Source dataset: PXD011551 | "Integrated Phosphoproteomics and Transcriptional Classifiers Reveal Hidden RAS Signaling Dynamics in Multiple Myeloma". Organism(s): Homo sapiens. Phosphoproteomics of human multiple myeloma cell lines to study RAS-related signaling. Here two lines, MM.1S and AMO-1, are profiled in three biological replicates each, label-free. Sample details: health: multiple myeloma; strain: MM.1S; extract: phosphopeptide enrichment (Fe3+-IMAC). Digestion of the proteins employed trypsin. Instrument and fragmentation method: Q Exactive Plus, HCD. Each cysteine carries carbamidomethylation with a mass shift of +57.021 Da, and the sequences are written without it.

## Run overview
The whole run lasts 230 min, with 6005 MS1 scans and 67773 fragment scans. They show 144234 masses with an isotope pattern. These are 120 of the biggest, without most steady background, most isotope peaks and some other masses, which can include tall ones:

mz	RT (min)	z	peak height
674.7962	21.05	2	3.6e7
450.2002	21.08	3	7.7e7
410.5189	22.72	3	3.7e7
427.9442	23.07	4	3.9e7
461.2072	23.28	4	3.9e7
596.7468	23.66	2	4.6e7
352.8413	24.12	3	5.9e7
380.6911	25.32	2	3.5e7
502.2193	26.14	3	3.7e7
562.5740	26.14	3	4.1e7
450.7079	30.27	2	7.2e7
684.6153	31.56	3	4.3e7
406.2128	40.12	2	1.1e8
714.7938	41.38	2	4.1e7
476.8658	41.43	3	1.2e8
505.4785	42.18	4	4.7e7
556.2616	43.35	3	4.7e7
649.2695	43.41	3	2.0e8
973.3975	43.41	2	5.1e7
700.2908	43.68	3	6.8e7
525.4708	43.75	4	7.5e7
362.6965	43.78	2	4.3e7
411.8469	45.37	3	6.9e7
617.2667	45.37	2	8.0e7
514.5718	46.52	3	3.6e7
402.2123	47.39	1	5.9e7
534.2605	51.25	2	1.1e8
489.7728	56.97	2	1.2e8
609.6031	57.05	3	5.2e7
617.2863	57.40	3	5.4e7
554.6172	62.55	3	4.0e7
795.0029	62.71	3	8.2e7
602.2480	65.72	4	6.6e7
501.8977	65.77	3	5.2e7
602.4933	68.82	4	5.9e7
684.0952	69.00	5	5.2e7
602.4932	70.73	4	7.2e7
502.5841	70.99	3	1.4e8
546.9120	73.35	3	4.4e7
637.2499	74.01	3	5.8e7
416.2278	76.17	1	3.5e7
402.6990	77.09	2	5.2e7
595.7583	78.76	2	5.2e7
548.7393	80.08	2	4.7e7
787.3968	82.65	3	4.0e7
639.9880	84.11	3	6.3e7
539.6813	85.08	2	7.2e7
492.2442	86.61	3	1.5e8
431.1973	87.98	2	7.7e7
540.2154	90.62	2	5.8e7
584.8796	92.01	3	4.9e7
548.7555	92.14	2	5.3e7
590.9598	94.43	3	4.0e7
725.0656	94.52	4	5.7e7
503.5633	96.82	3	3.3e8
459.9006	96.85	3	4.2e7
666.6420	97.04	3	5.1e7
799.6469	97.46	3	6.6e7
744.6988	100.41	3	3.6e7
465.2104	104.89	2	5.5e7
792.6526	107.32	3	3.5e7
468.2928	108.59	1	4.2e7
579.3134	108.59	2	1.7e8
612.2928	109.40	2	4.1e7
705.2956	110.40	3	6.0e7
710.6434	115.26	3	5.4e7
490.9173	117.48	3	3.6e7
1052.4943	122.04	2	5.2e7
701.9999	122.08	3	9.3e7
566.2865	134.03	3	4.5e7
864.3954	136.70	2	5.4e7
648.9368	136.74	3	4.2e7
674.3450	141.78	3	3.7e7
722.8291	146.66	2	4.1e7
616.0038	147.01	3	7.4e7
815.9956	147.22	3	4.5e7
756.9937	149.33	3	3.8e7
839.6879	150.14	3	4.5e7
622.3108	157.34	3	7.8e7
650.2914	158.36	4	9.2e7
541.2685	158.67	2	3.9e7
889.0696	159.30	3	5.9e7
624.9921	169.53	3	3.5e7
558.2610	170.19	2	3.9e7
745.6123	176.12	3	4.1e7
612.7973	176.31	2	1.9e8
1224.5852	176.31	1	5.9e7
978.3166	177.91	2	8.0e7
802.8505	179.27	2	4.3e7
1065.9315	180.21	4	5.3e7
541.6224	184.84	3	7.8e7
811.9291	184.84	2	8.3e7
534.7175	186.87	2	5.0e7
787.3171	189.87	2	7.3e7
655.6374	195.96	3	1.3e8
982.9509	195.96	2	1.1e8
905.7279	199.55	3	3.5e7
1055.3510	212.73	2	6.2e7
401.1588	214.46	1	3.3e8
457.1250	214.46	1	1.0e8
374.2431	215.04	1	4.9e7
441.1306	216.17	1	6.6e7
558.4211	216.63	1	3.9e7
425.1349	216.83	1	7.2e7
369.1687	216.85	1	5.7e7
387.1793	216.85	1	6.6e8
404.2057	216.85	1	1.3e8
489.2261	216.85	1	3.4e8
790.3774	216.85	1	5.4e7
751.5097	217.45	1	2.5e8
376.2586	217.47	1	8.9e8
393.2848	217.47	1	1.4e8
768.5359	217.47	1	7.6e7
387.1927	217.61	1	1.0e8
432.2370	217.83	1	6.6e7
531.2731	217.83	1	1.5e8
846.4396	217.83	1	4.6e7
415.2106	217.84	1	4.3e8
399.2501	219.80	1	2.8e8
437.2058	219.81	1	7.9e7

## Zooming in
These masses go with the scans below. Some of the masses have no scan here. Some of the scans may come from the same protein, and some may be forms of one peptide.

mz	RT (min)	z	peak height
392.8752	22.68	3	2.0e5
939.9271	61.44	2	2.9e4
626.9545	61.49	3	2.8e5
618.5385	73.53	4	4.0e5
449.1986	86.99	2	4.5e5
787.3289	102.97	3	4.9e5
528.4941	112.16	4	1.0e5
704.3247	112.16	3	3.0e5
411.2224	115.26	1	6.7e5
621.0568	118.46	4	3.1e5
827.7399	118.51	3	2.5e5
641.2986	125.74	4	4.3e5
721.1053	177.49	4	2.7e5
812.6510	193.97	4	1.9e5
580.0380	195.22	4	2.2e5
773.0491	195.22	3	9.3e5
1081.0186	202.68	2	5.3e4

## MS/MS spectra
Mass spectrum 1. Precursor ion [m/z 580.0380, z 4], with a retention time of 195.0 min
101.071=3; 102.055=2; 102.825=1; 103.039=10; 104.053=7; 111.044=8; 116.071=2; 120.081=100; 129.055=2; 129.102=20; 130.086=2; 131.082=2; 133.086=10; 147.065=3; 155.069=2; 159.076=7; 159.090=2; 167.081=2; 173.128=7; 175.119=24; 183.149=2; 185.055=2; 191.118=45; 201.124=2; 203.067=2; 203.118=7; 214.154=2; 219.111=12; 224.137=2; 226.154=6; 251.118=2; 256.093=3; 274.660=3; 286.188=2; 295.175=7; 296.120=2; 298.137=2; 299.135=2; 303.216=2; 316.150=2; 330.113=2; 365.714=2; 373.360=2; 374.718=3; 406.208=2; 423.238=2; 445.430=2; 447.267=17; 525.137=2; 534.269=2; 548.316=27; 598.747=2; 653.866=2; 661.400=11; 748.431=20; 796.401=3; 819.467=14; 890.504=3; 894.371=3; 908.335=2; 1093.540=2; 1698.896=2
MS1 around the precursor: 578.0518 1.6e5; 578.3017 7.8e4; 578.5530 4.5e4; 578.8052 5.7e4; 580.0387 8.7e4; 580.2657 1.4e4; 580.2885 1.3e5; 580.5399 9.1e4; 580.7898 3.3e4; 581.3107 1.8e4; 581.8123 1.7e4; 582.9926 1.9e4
Best candidate: AFMES[Phospho]PKQILDSAASLTGSKR (prob. 75%); AFMESPKQILDS[Phospho]AASLTGSKR (prob. 10%)
Same sequence; the site is what is uncertain.
Source protein: Proliferation marker protein Ki-67 (MKI67, P46013)
Peak identities (first sequence): y1 (175.119), y2 (303.216), y4 (447.267), y4 2+ (224.137), y5 (548.316), y5 2+ (274.660), y6 (661.400), y7 (748.431), y7 2+ (374.718), y8 (819.467), y9 (890.504), b2 (219.111), y2-NH3 (286.188), y7-H2O 2+ (365.714), a2 (191.118), int(SA-CO) (131.082), int(SA) (159.076), int(SL-CO) (173.128), int(DS-H2O) (185.055), int(SL) (201.124), int(DS) (203.067), int(PK) (226.154), int(LDS-H2O) (298.137), int(LDS) (316.150), int(MES[Phospho]P) (525.137), imm Q (101.071), imm E (102.055), imm M (104.053), imm F (120.081)

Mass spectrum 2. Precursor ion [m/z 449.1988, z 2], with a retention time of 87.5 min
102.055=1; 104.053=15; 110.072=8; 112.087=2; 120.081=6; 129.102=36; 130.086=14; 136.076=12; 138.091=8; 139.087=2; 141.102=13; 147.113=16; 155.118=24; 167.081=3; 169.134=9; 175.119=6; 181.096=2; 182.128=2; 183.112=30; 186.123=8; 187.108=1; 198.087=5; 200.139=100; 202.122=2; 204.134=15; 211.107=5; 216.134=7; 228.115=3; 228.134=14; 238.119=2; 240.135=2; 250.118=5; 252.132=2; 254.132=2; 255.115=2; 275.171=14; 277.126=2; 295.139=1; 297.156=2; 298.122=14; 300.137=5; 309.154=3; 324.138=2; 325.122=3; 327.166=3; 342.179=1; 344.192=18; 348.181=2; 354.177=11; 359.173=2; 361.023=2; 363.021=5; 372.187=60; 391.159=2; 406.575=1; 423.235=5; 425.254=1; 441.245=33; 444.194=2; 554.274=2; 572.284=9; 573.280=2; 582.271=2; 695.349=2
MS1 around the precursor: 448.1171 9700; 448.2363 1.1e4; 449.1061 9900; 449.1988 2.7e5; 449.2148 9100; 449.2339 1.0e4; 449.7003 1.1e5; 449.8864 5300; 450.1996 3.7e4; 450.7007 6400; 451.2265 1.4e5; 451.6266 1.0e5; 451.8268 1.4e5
Best candidate: NLMPS[Phospho]AGK (prob. 99%)
Source protein: Proliferation marker protein Ki-67 (MKI67, P46013)
Peak identities: y1 (147.113), y2 (204.134), y3 (275.171), b2 (228.134), b3 (359.173), y1-H2O (129.102), y1-NH3 (130.086), y2-H2O (186.123), y2-NH3 (187.108), y4-H3PO4 (344.192), y5-H3PO4 (441.245), y6-H3PO4 (572.284), b2-NH3 (211.107), a2 (200.139), imm M (104.053)

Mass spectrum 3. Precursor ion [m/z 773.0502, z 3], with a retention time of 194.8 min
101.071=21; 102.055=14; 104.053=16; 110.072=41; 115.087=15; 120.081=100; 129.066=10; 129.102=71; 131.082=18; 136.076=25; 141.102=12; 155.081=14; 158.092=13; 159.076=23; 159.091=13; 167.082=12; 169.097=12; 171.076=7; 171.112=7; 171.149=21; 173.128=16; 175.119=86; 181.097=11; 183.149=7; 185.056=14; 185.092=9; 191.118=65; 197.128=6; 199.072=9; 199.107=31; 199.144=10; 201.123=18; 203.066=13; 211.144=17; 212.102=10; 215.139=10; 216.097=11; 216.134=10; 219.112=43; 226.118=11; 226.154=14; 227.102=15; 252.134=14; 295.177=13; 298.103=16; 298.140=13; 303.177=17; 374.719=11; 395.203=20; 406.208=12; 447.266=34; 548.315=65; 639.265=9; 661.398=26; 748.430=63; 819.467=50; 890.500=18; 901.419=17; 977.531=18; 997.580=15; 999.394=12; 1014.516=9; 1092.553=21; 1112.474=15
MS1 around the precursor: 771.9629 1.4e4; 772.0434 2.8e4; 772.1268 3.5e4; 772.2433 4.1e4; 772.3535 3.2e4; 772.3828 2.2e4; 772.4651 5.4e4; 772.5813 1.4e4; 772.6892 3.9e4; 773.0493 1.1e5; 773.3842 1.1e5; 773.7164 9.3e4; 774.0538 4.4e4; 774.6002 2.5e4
Best candidate: AFMES[Phospho]PKQILDSAASLTGSKR (prob. 99%)
Source protein: Proliferation marker protein Ki-67 (MKI67, P46013)
Peak identities: y1 (175.119), y4 (447.266), y5 (548.315), y6 (661.398), y7 (748.430), y7 2+ (374.719), y8 (819.467), y9 (890.500), y10 (977.531), y11 (1092.553), b2 (219.112), b8 (999.394), b9 (1112.474), y1-NH3 (158.092), b8-H3PO4 (901.419), b9-H3PO4 (1014.516), a2 (191.118), int(SA-CO) (131.082), int(SA) (159.076), int(SL-CO) (173.128), int(DS-H2O) (185.056), int(LT-H2O) (197.128), int(SL) (201.123), int(DS) (203.066), int(LT) (215.139), int(SK) (216.134), int(PK) (226.154), imm Q (101.071), imm E (102.055), imm M (104.053), imm F (120.081)

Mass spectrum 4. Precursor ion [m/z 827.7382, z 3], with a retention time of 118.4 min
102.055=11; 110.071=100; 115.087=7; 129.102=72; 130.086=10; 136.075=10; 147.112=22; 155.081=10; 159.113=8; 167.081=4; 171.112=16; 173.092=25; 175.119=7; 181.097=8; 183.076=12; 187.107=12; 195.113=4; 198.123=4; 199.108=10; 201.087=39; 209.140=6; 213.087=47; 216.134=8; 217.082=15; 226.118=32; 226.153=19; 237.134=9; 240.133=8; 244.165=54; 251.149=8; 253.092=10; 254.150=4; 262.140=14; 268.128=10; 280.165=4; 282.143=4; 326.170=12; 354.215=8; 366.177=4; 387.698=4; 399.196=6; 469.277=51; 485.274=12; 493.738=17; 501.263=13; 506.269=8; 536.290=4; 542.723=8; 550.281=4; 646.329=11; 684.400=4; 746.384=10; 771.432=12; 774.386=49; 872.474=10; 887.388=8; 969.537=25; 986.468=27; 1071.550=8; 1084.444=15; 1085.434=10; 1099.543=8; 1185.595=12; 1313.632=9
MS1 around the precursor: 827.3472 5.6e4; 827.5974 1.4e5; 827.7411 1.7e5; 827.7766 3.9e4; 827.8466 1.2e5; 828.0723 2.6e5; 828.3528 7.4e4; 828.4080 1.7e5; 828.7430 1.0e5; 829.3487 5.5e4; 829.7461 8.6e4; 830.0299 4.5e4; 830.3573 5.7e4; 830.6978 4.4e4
Best candidate: VSYRAS[Phospho]QPDLVDTPTSSKPQPK (prob. 98%)
Source protein: Proliferation marker protein Ki-67 (MKI67, P46013)
Peak identities: y1 (147.112), y2 (244.165), y4 (469.277), y6 (684.400), y7 (771.432), y8 (872.474), y9 (969.537), y9 2+ (485.274), y11 (1185.595), b2 (187.107), b4 (506.269), b9 (1084.444), b9 2+ (542.723), y1-H2O (129.102), y1-NH3 (130.086), y2-H2O (226.153), y3-H2O (354.215), b6-H3PO4 (646.329), b7-H3PO4 (774.386), b7-H3PO4 2+ (387.698), b9-H3PO4 (986.468), b9-H3PO4 2+ (493.738), b10-H3PO4 (1099.543), b10-H3PO4 2+ (550.281), b12-H3PO4 (1313.632), a2 (159.113), int(PDL) (326.170), int(PTSSK) (501.263), imm Y (136.075)

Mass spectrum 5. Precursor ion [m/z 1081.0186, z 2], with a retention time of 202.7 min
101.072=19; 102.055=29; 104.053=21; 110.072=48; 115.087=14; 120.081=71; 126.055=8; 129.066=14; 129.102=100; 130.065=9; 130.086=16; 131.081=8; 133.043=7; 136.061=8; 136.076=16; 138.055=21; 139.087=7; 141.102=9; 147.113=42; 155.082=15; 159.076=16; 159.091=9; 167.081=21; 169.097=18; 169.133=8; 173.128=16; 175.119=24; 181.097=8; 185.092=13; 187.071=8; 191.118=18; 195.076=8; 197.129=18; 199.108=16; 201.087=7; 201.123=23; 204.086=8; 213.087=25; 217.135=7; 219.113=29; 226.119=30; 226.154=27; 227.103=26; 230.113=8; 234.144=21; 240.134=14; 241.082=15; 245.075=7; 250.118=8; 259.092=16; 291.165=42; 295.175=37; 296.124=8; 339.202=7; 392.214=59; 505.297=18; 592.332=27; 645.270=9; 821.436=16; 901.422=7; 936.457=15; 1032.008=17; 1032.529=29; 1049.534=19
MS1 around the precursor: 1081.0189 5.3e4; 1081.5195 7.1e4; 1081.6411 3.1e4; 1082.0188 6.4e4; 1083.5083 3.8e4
Against scan 3, this peptide measures about 156.11 Da lighter. The peaks in common include that scan's b2. Shifted by that mass: scan 3's y4 to 291.165 (y3 here), y5 to 392.214 (y4 here), y6 to 505.297 (y5 here), y7 to 592.332 (y6 here), y10 to 821.436 (y9 here).
Best candidate: AFMES[Phospho]PKQILDSAASLTGSK (prob. 99%)
Source protein: Proliferation marker protein Ki-67 (MKI67, P46013)
Peak identities: y1 (147.113), y2 (234.144), y3 (291.165), y4 (392.214), y5 (505.297), y6 (592.332), y9 (821.436), y10 (936.457), b2 (219.113), y1-H2O (129.102), y1-NH3 (130.086), y11-NH3 (1032.529), b6-H3PO4 (645.270), b8-H3PO4 (901.422), a2 (191.118), int(SAA) (230.113), imm Q (101.072), imm E (102.055), imm M (104.053), imm F (120.081)

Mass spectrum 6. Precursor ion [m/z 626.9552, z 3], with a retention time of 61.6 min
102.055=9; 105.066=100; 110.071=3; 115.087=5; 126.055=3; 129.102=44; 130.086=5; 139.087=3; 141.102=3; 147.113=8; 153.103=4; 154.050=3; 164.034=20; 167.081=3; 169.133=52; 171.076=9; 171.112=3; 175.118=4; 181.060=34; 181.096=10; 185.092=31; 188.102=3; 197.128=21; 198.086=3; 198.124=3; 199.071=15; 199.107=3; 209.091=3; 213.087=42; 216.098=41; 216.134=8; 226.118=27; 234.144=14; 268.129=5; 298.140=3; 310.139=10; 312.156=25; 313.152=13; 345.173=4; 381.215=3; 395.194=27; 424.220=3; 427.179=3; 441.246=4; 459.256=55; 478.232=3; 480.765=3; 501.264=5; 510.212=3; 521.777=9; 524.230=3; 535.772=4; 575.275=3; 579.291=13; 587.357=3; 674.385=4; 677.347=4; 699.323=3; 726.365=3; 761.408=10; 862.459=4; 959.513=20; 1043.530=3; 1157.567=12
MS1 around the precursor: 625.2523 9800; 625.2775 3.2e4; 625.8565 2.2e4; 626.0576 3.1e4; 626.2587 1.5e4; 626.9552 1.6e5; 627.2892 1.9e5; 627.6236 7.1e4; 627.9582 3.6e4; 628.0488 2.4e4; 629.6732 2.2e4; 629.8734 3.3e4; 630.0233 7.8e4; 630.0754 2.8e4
Best candidate: SQPDPVDT[Phospho]PTSSKPQSK (prob. 99%)
Source protein: Proliferation marker protein Ki-67 (MKI67, P46013)
Peak identities: y1 (147.113), y2 (234.144), y4 (459.256), y5 (587.357), y6 (674.385), y7 (761.408), y7 2+ (381.215), y8 (862.459), y9 (959.513), b2 (216.098), b3 (313.152), y1-H2O (129.102), y1-NH3 (130.086), y2-H2O (216.134), y3-NH3 (345.173), y4-H2O (441.246), y10-H3PO4 2+ (521.777), y11-H3PO4 (1157.567), y11-H3PO4 2+ (579.291), y13-H3PO4 2+ (677.347), b2-H2O (198.086), b2-NH3 (199.071), a2 (188.102), int(PDP) (310.139), int(DPV) (312.156), int(DPVD) (427.179), int(PTSSK) (501.264)

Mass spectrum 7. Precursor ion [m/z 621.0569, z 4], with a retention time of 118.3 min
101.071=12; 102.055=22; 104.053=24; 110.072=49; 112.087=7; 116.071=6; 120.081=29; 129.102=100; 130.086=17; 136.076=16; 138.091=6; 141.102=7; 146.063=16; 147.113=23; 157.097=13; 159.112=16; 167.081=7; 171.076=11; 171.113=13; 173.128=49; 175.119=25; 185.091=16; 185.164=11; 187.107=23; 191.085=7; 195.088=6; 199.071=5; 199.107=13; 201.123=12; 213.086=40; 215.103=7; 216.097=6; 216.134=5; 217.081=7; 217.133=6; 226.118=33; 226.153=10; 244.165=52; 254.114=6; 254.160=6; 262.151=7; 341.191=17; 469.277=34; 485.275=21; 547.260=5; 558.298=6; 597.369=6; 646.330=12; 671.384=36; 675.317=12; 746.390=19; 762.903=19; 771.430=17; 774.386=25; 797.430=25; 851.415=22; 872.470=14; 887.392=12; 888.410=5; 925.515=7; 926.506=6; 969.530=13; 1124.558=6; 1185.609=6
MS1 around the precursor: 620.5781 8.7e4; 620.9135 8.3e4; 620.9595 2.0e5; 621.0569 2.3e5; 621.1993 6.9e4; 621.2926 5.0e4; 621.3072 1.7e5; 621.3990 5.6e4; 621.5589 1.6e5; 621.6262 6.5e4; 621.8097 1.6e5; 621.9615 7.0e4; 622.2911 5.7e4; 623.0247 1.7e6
The same neutral mass as scan 4, at another charge and at about the same time. Shared peaks include that scan's y1, y2, y4, y7, y8, y9, y9 2+ and y11.
Best candidate: VSYRAS[Phospho]QPDLVDTPTSSKPQPK (prob. 95%); VS[Phospho]YRASQPDLVDTPTSSKPQPK (prob. 5%)
Same sequence; the site is what is uncertain.
Source protein: Proliferation marker protein Ki-67 (MKI67, P46013)
Peak identities (first sequence): y1 (147.113), y2 (244.165), y4 (469.277), y5 (597.369), y7 (771.430), y8 (872.470), y9 (969.530), y9 2+ (485.275), y11 (1185.609), b2 (187.107), y1-H2O (129.102), y1-NH3 (130.086), y2-H2O (226.153), b6-H3PO4 (646.330), b7-H3PO4 (774.386), a2 (159.112), imm Q (101.071), imm R-NH3 (112.087), imm Y (136.076)

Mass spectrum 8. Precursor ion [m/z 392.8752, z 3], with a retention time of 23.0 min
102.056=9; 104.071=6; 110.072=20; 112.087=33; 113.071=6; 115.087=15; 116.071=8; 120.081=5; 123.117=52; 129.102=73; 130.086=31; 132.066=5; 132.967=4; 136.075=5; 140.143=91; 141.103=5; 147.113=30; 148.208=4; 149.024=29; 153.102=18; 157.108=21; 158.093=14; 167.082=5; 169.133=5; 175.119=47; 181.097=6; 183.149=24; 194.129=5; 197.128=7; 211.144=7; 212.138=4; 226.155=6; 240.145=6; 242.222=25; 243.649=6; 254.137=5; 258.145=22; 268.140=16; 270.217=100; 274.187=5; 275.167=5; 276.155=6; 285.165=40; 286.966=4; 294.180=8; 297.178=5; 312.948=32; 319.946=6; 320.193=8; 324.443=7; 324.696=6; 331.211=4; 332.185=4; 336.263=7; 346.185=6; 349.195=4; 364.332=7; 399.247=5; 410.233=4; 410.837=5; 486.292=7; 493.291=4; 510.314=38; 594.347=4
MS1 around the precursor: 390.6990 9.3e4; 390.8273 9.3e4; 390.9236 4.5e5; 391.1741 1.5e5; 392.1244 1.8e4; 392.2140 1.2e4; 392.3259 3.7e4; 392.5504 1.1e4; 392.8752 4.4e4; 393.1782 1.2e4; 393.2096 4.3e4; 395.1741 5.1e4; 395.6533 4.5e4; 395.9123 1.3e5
Best candidate: RQPKT[Phospho]PLEK (prob. 99%)
Source protein: Proliferation marker protein Ki-67 (MKI67, P46013)
Peak identities: y1 (147.113), y2 (276.155), y4 (486.292), y4 2+ (243.649), b2 (285.165), b4 (510.314), y1-H2O (129.102), y1-NH3 (130.086), y2-H2O (258.145), b2-NH3 (268.140), b4-NH3 (493.291), b5-H3PO4 2+ (297.178), imm E (102.056), imm R-NH3 (112.087)

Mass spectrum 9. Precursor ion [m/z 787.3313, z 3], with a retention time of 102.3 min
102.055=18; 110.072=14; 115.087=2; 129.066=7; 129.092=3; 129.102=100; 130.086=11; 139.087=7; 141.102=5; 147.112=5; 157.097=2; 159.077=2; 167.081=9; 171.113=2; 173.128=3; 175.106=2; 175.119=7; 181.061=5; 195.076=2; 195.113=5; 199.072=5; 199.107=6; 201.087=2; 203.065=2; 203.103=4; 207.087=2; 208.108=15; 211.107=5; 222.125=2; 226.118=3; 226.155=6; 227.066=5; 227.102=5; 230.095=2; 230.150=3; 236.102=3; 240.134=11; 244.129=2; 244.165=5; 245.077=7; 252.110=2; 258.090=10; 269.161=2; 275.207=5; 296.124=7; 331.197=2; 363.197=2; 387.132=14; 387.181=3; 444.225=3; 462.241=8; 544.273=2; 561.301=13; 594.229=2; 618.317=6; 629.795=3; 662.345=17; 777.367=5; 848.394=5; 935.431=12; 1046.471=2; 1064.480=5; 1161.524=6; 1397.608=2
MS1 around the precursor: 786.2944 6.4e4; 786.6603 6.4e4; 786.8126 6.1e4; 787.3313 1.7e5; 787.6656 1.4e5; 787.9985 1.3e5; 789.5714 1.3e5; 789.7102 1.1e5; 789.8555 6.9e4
Best candidate: TTKMPCESS[Phospho]PPESADTPTSTR (prob. 75%); TTKMPCES[Phospho]SPPESADTPTSTR (prob. 20%)
Same sequence; the site is what is uncertain.
Source protein: Proliferation marker protein Ki-67 (MKI67, P46013)
Peak identities (first sequence): y1 (175.119), y3 (363.197), y5 (561.301), y6 (662.345), y7 (777.367), y8 (848.394), y9 (935.431), y10 (1064.480), y11 (1161.524), y12 2+ (629.795), b2 (203.103), b3 (331.197), b4 (462.241), y5-NH3 (544.273), y10-H2O (1046.471), b3-H2O 2+ (157.097), b4-H2O (444.225), a2 (175.106), int(PCE) (387.132), imm E (102.055)

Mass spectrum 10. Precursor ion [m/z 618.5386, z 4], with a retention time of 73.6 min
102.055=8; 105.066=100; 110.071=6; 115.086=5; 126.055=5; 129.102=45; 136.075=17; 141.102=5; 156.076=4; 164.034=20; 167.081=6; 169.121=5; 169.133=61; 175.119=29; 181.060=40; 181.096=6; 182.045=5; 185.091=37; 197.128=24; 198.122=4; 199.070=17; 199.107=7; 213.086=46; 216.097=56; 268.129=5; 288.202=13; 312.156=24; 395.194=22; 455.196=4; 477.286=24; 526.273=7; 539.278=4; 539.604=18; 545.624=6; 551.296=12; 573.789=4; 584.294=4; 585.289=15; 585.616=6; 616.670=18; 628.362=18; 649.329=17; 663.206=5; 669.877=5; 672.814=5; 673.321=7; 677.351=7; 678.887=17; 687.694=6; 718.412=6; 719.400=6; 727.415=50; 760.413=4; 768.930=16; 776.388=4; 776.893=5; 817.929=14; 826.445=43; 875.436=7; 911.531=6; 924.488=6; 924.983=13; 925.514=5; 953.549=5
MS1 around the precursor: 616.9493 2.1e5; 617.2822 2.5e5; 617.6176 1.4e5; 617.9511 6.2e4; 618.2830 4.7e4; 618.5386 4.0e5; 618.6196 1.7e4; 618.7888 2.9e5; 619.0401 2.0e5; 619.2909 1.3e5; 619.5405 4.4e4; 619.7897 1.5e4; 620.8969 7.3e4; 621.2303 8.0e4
Best candidate: SQPDPVDT[Phospho]PTSSKPQSKRS[Phospho]LR (prob. 75%); SQPDPVDT[Phospho]PTSSKPQS[Phospho]KRSLR (prob. 20%)
Same sequence; the site is what is uncertain.
Source protein: Proliferation marker protein Ki-67 (MKI67, P46013)
Peak identities (first sequence): y1 (175.119), y2 (288.202), y3 (455.196), y8 2+ (526.273), y11 2+ (677.351), b2 (216.097), y8-H3PO4 2+ (477.286), y11-H3PO4 2+ (628.362), y12-H3PO4 2+ (678.887), y13-H3PO4 2+ (727.415), y15-H3PO4 2+ (875.436), b2-NH3 (199.070), int(DPV) (312.156)

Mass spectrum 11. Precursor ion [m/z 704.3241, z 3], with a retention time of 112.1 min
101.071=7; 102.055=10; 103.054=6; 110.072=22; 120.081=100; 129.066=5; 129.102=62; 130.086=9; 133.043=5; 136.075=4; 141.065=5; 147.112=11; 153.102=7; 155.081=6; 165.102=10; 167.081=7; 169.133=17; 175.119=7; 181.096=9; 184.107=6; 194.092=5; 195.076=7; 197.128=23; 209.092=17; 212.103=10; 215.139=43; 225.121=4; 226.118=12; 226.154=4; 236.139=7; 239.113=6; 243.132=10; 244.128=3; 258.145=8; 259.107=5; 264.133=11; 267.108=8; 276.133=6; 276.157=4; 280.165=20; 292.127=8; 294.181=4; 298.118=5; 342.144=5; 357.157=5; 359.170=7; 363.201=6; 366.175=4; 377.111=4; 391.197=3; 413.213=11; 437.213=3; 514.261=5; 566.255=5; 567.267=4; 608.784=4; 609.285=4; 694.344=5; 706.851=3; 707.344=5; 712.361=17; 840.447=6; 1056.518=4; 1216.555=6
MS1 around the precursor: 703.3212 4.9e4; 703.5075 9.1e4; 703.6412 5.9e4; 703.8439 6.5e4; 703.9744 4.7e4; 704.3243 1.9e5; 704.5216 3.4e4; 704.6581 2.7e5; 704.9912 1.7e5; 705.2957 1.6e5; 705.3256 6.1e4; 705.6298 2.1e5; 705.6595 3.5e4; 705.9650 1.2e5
Best candidate: ELFQT[Phospho]PVCTDKPTTHEK (prob. 99%)
Source protein: Proliferation marker protein Ki-67 (MKI67, P46013)
Peak identities: y1 (147.112), y2 (276.157), y3 (413.213), y4 (514.261), y6 (712.361), y7 (840.447), y9 (1056.518), y10 (1216.555), y10 2+ (608.784), y12 2+ (706.851), b2 (243.132), y1-H2O (129.102), y1-NH3 (130.086), y2-H2O (258.145), y6-H2O (694.344), b2-H2O (225.121), a1 (102.055), a2 (215.139), int(PV-CO) (169.133), int(PV) (197.128), int(KP) (226.154), int(TH) (239.113), int(DK) (244.128), int(HE) (267.108), int(FQ) (276.133), int(PVC) (357.157), int(CTD) (377.111), int(PTTH) (437.213), int(PTTHE) (566.255), imm Q (101.071), imm H (110.072), imm F (120.081), imm C(cam) (133.043), y10 2+ iso1 (609.285)

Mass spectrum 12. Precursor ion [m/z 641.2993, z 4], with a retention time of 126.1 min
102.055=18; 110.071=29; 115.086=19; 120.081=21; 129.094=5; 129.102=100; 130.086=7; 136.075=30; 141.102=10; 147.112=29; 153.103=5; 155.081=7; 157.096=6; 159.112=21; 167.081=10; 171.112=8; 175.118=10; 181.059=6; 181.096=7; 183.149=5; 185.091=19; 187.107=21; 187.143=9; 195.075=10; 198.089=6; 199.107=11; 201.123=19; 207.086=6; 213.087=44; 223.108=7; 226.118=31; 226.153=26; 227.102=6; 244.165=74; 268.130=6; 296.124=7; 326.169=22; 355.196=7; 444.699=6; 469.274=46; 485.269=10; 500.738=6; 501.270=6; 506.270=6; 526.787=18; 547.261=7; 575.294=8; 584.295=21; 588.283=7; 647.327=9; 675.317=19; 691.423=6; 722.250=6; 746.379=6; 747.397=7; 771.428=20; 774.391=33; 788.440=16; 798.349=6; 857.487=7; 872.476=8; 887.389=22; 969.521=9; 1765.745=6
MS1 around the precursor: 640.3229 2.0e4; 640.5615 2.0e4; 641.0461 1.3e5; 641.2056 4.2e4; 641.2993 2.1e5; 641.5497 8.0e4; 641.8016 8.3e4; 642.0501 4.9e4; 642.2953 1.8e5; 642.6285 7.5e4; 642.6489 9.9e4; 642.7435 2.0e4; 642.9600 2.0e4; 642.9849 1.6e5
Best candidate: VSYRAS[Phospho]QPDLVDT[Phospho]PTSSKPQPK with an M+1 precursor (prob. 98%)
Source protein: Proliferation marker protein Ki-67 (MKI67, P46013)
Peak identities: y1 (147.112), y2 (244.165), y4 (469.274), y7 (771.428), y8 (872.476), y9 (969.521), y9 2+ (485.269), b2 (187.107), b4 (506.270), y1-H2O (129.102), y1-NH3 (130.086), y2-H2O (226.153), y3-NH3 (355.196), y10-H3PO4 2+ (526.787), y11-H3PO4 2+ (584.295), b7-H3PO4 (774.391), a2 (159.112), int(PDL) (326.169), imm Y (136.075)

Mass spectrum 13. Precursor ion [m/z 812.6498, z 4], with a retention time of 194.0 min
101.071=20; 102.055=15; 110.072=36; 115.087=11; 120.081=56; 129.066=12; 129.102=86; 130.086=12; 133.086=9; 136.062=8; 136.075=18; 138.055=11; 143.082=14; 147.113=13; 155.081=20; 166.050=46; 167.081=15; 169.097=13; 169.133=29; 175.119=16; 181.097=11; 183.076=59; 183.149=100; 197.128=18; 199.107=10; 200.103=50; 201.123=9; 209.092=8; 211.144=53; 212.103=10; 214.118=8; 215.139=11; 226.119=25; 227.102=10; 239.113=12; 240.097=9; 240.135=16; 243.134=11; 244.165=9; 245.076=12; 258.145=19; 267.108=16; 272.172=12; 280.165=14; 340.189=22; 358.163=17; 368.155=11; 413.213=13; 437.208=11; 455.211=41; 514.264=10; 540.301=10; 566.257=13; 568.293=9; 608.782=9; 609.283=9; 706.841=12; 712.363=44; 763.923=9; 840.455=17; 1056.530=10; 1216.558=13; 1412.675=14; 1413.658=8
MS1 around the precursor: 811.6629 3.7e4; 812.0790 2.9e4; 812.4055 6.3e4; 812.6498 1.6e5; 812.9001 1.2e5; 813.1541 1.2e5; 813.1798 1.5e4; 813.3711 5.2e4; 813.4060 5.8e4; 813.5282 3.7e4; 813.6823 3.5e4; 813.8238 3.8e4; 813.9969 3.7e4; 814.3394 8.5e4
Best candidate: AQPLEDLAGLKELFQT[Phospho]PVCTDKPTTHEK with an M+1 precursor (prob. 90%)
Source protein: Proliferation marker protein Ki-67 (MKI67, P46013)
Peak identities: y1 (147.113), y3 (413.213), y4 (514.264), y6 (712.363), y7 (840.455), y9 (1056.530), y10 (1216.558), y10 2+ (608.782), y12 (1412.675), y12 2+ (706.841), b2 (200.103), y1-H2O (129.102), y1-NH3 (130.086), y2-H2O (258.145), b2-NH3 (183.076), int(LED) (358.163), int(THE) (368.155), int(PLED) (455.211), int(PTTHE) (566.257), int(PLEDL) (568.293), imm Q (101.071), imm E (102.055), imm H (110.072), imm F (120.081), y10 2+ iso1 (609.283)

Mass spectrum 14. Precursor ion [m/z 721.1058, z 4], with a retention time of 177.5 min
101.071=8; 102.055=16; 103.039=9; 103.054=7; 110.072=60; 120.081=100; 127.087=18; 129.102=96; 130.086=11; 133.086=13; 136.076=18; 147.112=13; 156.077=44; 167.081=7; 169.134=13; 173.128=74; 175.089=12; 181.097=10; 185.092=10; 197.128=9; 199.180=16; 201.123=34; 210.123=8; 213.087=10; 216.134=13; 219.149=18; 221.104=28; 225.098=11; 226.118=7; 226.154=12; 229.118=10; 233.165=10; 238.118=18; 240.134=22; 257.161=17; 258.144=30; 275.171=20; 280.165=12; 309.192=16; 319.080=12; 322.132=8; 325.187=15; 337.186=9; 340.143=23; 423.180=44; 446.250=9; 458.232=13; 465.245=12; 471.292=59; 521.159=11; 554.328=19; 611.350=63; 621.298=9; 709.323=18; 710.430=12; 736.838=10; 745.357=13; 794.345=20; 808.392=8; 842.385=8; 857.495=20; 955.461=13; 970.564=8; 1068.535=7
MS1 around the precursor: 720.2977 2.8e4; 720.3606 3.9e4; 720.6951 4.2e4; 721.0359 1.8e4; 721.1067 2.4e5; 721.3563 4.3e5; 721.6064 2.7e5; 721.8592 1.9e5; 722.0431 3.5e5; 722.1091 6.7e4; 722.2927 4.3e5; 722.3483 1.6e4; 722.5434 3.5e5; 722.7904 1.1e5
Best candidate: AMHT[Phospho]PKPSVGEEKDIIIFVGT[Phospho]PVQK (prob. 90%); AMHTPKPS[Phospho]VGEEKDIIIFVGT[Phospho]PVQK (prob. 5%)
Same sequence; the site is what is uncertain.
Source protein: Proliferation marker protein Ki-67 (MKI67, P46013)
Peak identities (first sequence): y1 (147.112), y2 (275.171), y4 (471.292), y6 (709.323), y7 (808.392), y8 (955.461), y9 (1068.535), b3 (340.143), b4 (521.159), b13 2+ (736.838), b14 2+ (794.345), y1-H2O (129.102), y1-NH3 (130.086), y2-H2O (257.161), y2-NH3 (258.144), y5-H3PO4 (554.328), y6-H3PO4 (611.350), y8-H3PO4 (857.495), y9-H3PO4 (970.564), b3-H2O (322.132), b4-H3PO4 (423.180), b14-H3PO4 2+ (745.357), b15-NH3 2+ (842.385), a2 (175.089), int(PS-H2O) (167.081), int(PV-CO) (169.134), int(PS) (185.092), int(PV) (197.128), int(DI-CO) (201.123), int(PK) (226.154), int(DI) (229.118), int(HT[Phospho]) (319.080), int(PVQ) (325.187), imm Q (101.071), imm E (102.055), imm H (110.072), imm F (120.081)

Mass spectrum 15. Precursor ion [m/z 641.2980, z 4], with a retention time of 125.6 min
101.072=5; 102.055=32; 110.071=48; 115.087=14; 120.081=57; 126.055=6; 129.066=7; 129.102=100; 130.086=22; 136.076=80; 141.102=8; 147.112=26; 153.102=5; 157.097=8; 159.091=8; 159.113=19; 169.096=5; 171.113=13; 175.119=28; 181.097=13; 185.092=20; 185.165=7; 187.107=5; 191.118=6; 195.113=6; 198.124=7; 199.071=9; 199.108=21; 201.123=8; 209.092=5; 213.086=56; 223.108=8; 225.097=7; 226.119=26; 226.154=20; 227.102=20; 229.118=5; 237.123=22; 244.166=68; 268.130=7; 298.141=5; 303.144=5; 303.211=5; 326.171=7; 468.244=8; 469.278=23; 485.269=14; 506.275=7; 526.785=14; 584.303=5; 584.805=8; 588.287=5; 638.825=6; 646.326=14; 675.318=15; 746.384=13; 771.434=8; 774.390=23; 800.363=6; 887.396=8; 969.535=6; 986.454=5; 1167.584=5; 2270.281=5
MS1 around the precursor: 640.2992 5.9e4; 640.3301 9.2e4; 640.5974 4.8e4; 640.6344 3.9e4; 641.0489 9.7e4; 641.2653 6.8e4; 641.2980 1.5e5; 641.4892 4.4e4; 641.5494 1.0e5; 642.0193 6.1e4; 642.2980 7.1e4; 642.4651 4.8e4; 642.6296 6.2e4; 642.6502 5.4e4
Best candidate: VSYRAS[Phospho]QPDLVDT[Phospho]PTSSKPQPK with an M+1 precursor (prob. 95%)
Source protein: Proliferation marker protein Ki-67 (MKI67, P46013)
Peak identities: y1 (147.112), y2 (244.166), y4 (469.278), y7 (771.434), y9 (969.535), y9 2+ (485.269), b2 (187.107), b4 (506.275), y1-H2O (129.102), y1-NH3 (130.086), y2-H2O (226.154), y10-H3PO4 2+ (526.785), y11-H3PO4 (1167.584), y11-H3PO4 2+ (584.303), b2-H2O (169.096), b6-H3PO4 (646.326), b7-H3PO4 (774.390), a2 (159.113), int(PDL) (326.171), imm Q (101.072), imm Y (136.076), y11-H3PO4 2+ iso1 (584.805)

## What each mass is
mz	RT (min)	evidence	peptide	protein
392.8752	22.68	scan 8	RQPKT[Phospho]PLEK	MKI67
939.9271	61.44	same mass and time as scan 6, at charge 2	SQPDPVDT[Phospho]PTSSKPQSK	MKI67
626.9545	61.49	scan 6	SQPDPVDT[Phospho]PTSSKPQSK	MKI67
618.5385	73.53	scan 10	SQPDPVDT[Phospho]PTSSKPQSKRS[Phospho]LR (site uncertain)	MKI67
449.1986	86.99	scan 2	NLMPS[Phospho]AGK	MKI67
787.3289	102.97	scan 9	TTKMPCESS[Phospho]PPESADTPTSTR (site uncertain)	MKI67
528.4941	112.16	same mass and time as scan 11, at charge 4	ELFQT[Phospho]PVCTDKPTTHEK	MKI67
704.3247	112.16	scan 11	ELFQT[Phospho]PVCTDKPTTHEK	MKI67
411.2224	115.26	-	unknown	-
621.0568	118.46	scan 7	VSYRAS[Phospho]QPDLVDTPTSSKPQPK (site uncertain)	MKI67
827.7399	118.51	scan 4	VSYRAS[Phospho]QPDLVDTPTSSKPQPK	MKI67
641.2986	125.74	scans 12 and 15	VSYRAS[Phospho]QPDLVDT[Phospho]PTSSKPQPK with an M+1 precursor	MKI67
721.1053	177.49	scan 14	AMHT[Phospho]PKPSVGEEKDIIIFVGT[Phospho]PVQK (site uncertain)	MKI67
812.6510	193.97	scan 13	AQPLEDLAGLKELFQT[Phospho]PVCTDKPTTHEK with an M+1 precursor	MKI67
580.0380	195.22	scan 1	AFMES[Phospho]PKQILDSAASLTGSKR (site uncertain)	MKI67
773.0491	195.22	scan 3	AFMES[Phospho]PKQILDSAASLTGSKR	MKI67
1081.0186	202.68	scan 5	AFMES[Phospho]PKQILDSAASLTGSK	MKI67

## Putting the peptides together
- Scans 1, 2, 3, 4, 5, 6, 7, 8, 9, 10, 11, 12, 13, 14 and 15: 11 peptides of Proliferation marker protein Ki-67 (MKI67, P46013). These scans cover residues 1287-1319, 1368-1397, 1461-1488, 1496-1516, 1675-1695 and 1735-1756 of its 3256 residues.